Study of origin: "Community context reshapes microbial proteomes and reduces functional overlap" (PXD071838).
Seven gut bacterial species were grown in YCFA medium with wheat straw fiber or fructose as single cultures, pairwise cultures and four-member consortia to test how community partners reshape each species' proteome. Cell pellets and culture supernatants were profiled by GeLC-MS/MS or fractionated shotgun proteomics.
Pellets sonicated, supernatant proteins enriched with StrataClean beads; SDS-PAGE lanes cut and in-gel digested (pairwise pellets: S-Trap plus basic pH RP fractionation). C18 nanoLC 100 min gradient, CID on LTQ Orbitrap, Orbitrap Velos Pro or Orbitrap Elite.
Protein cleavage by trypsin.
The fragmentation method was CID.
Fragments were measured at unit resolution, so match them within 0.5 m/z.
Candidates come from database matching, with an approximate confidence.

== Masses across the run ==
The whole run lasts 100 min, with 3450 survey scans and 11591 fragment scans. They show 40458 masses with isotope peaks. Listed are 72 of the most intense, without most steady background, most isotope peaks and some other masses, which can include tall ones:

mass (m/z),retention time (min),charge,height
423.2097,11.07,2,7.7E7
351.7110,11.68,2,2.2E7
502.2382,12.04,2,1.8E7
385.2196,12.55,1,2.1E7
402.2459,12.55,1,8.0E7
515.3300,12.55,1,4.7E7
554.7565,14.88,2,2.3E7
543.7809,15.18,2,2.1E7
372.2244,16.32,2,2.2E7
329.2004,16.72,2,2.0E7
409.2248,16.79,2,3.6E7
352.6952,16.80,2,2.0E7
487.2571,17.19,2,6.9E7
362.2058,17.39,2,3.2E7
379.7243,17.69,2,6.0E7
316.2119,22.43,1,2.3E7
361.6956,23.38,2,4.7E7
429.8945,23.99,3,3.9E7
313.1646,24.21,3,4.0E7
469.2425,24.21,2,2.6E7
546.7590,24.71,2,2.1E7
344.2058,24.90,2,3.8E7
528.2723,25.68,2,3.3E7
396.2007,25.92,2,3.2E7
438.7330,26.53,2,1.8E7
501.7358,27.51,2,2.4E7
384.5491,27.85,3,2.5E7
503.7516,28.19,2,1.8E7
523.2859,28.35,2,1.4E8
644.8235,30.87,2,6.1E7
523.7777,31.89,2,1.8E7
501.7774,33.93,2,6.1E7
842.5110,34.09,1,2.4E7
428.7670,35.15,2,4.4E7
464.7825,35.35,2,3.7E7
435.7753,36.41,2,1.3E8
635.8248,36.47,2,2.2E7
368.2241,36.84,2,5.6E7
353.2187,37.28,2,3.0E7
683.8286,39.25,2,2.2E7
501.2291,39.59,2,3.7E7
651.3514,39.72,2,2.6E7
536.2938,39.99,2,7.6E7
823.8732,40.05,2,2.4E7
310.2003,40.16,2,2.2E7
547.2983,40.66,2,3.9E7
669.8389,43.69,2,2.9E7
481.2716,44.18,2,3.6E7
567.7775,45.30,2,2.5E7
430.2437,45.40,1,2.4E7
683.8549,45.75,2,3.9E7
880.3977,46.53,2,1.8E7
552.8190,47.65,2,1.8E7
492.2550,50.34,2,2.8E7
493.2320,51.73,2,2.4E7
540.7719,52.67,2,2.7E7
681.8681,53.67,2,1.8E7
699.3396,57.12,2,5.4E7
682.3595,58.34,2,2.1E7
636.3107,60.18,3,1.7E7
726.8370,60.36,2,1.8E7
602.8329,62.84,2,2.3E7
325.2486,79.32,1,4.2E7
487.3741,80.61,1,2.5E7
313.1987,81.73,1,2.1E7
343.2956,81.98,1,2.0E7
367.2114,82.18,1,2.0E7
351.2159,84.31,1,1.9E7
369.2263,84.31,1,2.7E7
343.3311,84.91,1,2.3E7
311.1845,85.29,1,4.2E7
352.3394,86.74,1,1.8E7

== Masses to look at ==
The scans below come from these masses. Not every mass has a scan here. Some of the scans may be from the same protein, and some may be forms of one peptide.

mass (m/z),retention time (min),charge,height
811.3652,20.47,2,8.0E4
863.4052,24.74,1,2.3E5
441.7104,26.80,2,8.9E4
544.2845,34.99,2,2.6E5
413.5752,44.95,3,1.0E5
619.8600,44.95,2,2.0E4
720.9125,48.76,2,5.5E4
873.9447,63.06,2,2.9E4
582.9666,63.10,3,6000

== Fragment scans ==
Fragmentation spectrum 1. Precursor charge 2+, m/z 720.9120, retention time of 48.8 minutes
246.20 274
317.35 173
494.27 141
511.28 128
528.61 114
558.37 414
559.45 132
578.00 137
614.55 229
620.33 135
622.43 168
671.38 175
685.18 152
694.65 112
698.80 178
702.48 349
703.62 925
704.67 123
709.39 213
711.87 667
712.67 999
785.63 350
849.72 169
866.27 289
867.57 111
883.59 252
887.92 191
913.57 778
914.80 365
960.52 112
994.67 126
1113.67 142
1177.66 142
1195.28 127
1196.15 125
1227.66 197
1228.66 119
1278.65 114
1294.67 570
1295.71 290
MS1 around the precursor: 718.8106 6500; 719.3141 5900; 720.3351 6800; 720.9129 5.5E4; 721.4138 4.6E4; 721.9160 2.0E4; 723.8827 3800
Fragment assignments: 246.20 -> y2, 317.35 -> y3, 558.37 -> y5, 671.38 -> y6, 785.63 -> y7, 913.57 -> y8, 1113.67 -> y10, 1227.66 -> y11, 614.55 -> y11^2, 883.59 -> b8, 1294.67 -> b12, 511.28 -> b5-NH3, 1177.66 -> b11-H2O, 711.87 -> parent-H2O^2, 559.45 -> y5 13C, 1228.66 -> y11 13C, 1295.71 -> b12 13C
Sequence: VNNSLQNIQLAVK
Confidence: very high
Next best: n/a
From: Small GTP-binding protein domain-containing protein (SAMN02745229_01126, A0A1M5WR18, Butyrivibrio fibrisolvens)

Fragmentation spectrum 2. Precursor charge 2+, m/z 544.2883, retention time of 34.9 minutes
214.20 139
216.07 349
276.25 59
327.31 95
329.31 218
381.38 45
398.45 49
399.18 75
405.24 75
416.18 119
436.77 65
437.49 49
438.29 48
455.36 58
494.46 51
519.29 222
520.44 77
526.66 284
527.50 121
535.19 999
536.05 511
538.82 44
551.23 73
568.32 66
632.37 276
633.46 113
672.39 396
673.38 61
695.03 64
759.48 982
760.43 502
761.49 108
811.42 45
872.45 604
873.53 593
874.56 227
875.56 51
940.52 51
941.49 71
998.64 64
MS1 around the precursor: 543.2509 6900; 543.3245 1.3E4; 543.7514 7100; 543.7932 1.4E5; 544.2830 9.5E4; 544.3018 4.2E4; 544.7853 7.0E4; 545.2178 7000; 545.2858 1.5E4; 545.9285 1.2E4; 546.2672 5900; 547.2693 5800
Fragment assignments: 276.25 -> y2, 405.24 -> y3, 519.29 -> y4, 632.37 -> y5, 760.43 -> y6, 873.53 -> y7, 494.46 -> y8^2, 214.20 -> b2, 327.31 -> b3, 455.36 -> b4, 568.32 -> b5, 811.42 -> b7, 940.52 -> b8, 535.19 -> parent-H2O^2, 520.44 -> y4 13C, 633.46 -> y5 13C, 761.49 -> y6 13C, 874.56 -> y7 13C
Sequence: VNLQLNEEK via the M+1 peak
Confidence: high
Next best: n/a
From: Small GTP-binding protein domain-containing protein (SAMN02745229_01126, A0A1M5WR18, Butyrivibrio fibrisolvens)

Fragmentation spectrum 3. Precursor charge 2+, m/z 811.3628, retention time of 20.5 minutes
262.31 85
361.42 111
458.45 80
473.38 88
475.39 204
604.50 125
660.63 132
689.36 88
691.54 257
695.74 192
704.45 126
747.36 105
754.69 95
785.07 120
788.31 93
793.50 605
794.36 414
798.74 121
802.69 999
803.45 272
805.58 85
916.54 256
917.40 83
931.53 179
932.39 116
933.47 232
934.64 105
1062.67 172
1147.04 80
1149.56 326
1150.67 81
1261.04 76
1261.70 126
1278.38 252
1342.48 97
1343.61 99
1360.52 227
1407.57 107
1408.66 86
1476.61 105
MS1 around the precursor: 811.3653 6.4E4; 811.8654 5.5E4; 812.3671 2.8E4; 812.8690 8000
Fragment assignments: 262.31 -> y2, 361.42 -> y3, 475.39 -> y4, 604.50 -> y5, 691.54 -> y6, 805.58 -> y7, 933.47 -> y8, 1062.67 -> y9, 1149.56 -> y10, 1407.57 -> y12, 704.45 -> y12^2, 473.38 -> b4, 689.36 -> b6, 931.53 -> b8, 1261.70 -> b11, 1360.52 -> b12, 916.54 -> y8-NH3, 1343.61 -> b12-NH3, 802.69 -> parent-H2O^2, 917.40 -> y8-NH3 13C, 932.39 -> b8 13C, 934.64 -> y8 13C, 1150.67 -> y10 13C, 1408.66 -> y12 13C
Sequence: ITEESEQNSENVDK
Confidence: very high
Next best: n/a
From: Small GTP-binding protein domain-containing protein (SAMN02745229_01126, A0A1M5WR18, Butyrivibrio fibrisolvens)

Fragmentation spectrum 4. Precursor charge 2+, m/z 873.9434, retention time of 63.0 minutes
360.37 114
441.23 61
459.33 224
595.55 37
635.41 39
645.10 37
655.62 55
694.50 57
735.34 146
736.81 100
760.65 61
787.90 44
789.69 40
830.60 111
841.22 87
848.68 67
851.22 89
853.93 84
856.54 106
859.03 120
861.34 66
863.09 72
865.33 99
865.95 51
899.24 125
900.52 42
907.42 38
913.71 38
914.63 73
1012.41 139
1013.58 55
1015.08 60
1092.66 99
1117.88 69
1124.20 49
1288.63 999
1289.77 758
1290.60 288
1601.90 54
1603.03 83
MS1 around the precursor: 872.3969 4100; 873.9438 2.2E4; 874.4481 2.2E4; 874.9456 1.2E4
Fragment assignments: 735.34 -> y6, 848.68 -> y7, 1092.66 -> y9, 1288.63 -> y11, 645.10 -> y11^2, 694.50 -> y12^2, 360.37 -> b3, 459.33 -> b4, 899.24 -> b8, 1012.41 -> b9, 830.60 -> y7-H2O, 441.23 -> b4-H2O, 1013.58 -> b9 13C, 1289.77 -> y11 13C
Sequence: TEEVPVDELPNYITK
Confidence: high
Next best: n/a
From: Small GTP-binding protein domain-containing protein (SAMN02745229_01126, A0A1M5WR18, Butyrivibrio fibrisolvens)

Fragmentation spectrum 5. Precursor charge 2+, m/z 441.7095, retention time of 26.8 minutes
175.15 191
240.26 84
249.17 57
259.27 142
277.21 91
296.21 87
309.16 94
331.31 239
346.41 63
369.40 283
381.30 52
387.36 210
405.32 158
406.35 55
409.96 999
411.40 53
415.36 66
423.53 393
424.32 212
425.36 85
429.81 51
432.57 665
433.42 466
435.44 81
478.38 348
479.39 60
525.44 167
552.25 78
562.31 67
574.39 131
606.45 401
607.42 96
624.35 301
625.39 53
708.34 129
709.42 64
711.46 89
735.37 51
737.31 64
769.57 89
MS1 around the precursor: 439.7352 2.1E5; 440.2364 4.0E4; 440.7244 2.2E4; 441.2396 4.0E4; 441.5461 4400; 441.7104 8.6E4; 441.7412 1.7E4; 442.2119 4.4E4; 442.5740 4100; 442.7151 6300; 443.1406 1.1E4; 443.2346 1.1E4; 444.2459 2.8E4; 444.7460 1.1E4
Fragment assignments: 175.15 -> y1, 331.31 -> y3, 478.38 -> y4, 606.45 -> y5, 735.37 -> y6, 277.21 -> b2, 405.32 -> b3, 552.25 -> b4, 708.34 -> b6, 259.27 -> b2-H2O, 387.36 -> b3-H2O, 249.17 -> a2, 432.57 -> parent-H2O^2, 406.35 -> b3 13C, 479.39 -> y4 13C, 607.42 -> y5 13C, 709.42 -> b6 13C
Sequence: M[Oxidation]EQFGVR
Confidence: moderate
Next best: n/a
From: Small GTP-binding protein domain-containing protein (SAMN02745229_01126, A0A1M5WR18, Butyrivibrio fibrisolvens), if the peptide is right

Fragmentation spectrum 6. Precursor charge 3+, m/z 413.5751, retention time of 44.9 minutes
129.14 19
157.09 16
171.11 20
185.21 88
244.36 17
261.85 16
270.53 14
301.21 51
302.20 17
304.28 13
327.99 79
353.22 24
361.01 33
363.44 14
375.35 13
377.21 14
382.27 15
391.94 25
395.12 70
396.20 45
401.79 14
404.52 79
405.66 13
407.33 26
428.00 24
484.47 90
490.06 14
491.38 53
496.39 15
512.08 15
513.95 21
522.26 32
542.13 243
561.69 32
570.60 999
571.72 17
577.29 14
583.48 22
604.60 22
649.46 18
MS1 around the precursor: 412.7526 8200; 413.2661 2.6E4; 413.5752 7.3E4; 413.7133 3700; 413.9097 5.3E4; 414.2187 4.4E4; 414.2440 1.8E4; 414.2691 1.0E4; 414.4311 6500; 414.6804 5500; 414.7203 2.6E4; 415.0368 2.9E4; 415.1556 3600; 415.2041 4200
Fragment assignments: 404.52 -> y4, 491.38 -> y5, 604.60 -> y6, 428.00 -> y8^2, 484.47 -> y9^2, 542.13 -> y10^2, 570.60 -> y11^2, 522.26 -> b5, 405.66 -> y4 13C
Sequence: VGDIHLISVSAK
Confidence: high
Next best: n/a
From: Small GTP-binding protein domain-containing protein (SAMN02745229_01126, A0A1M5WR18, Butyrivibrio fibrisolvens)

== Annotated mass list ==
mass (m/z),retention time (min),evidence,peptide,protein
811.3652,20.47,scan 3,ITEESEQNSENVDK,Small GTP-binding protein domain-containing protein (A0A1M5WR18)
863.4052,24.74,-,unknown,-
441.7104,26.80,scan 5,M[Oxidation]EQFGVR (uncertain),"Small GTP-binding protein domain-containing protein (A0A1M5WR18), if the peptide is right"
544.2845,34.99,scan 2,VNLQLNEEK via the M+1 peak,Small GTP-binding protein domain-containing protein (A0A1M5WR18)
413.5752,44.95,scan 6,VGDIHLISVSAK,Small GTP-binding protein domain-containing protein (A0A1M5WR18)
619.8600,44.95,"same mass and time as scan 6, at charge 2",VGDIHLISVSAK,Small GTP-binding protein domain-containing protein (A0A1M5WR18)
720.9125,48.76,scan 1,VNNSLQNIQLAVK,Small GTP-binding protein domain-containing protein (A0A1M5WR18)
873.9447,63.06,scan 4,TEEVPVDELPNYITK,Small GTP-binding protein domain-containing protein (A0A1M5WR18)
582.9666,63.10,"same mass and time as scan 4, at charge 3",TEEVPVDELPNYITK,Small GTP-binding protein domain-containing protein (A0A1M5WR18)

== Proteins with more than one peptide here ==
- Scans 1, 2, 3, 4 and 6: 5 peptides of Small GTP-binding protein domain-containing protein (SAMN02745229_01126, A0A1M5WR18, Butyrivibrio fibrisolvens). These scans cover residues 107-135, 259-270, 460-472 and 657-665 of its 706 residues. Scan 5 may belong here too.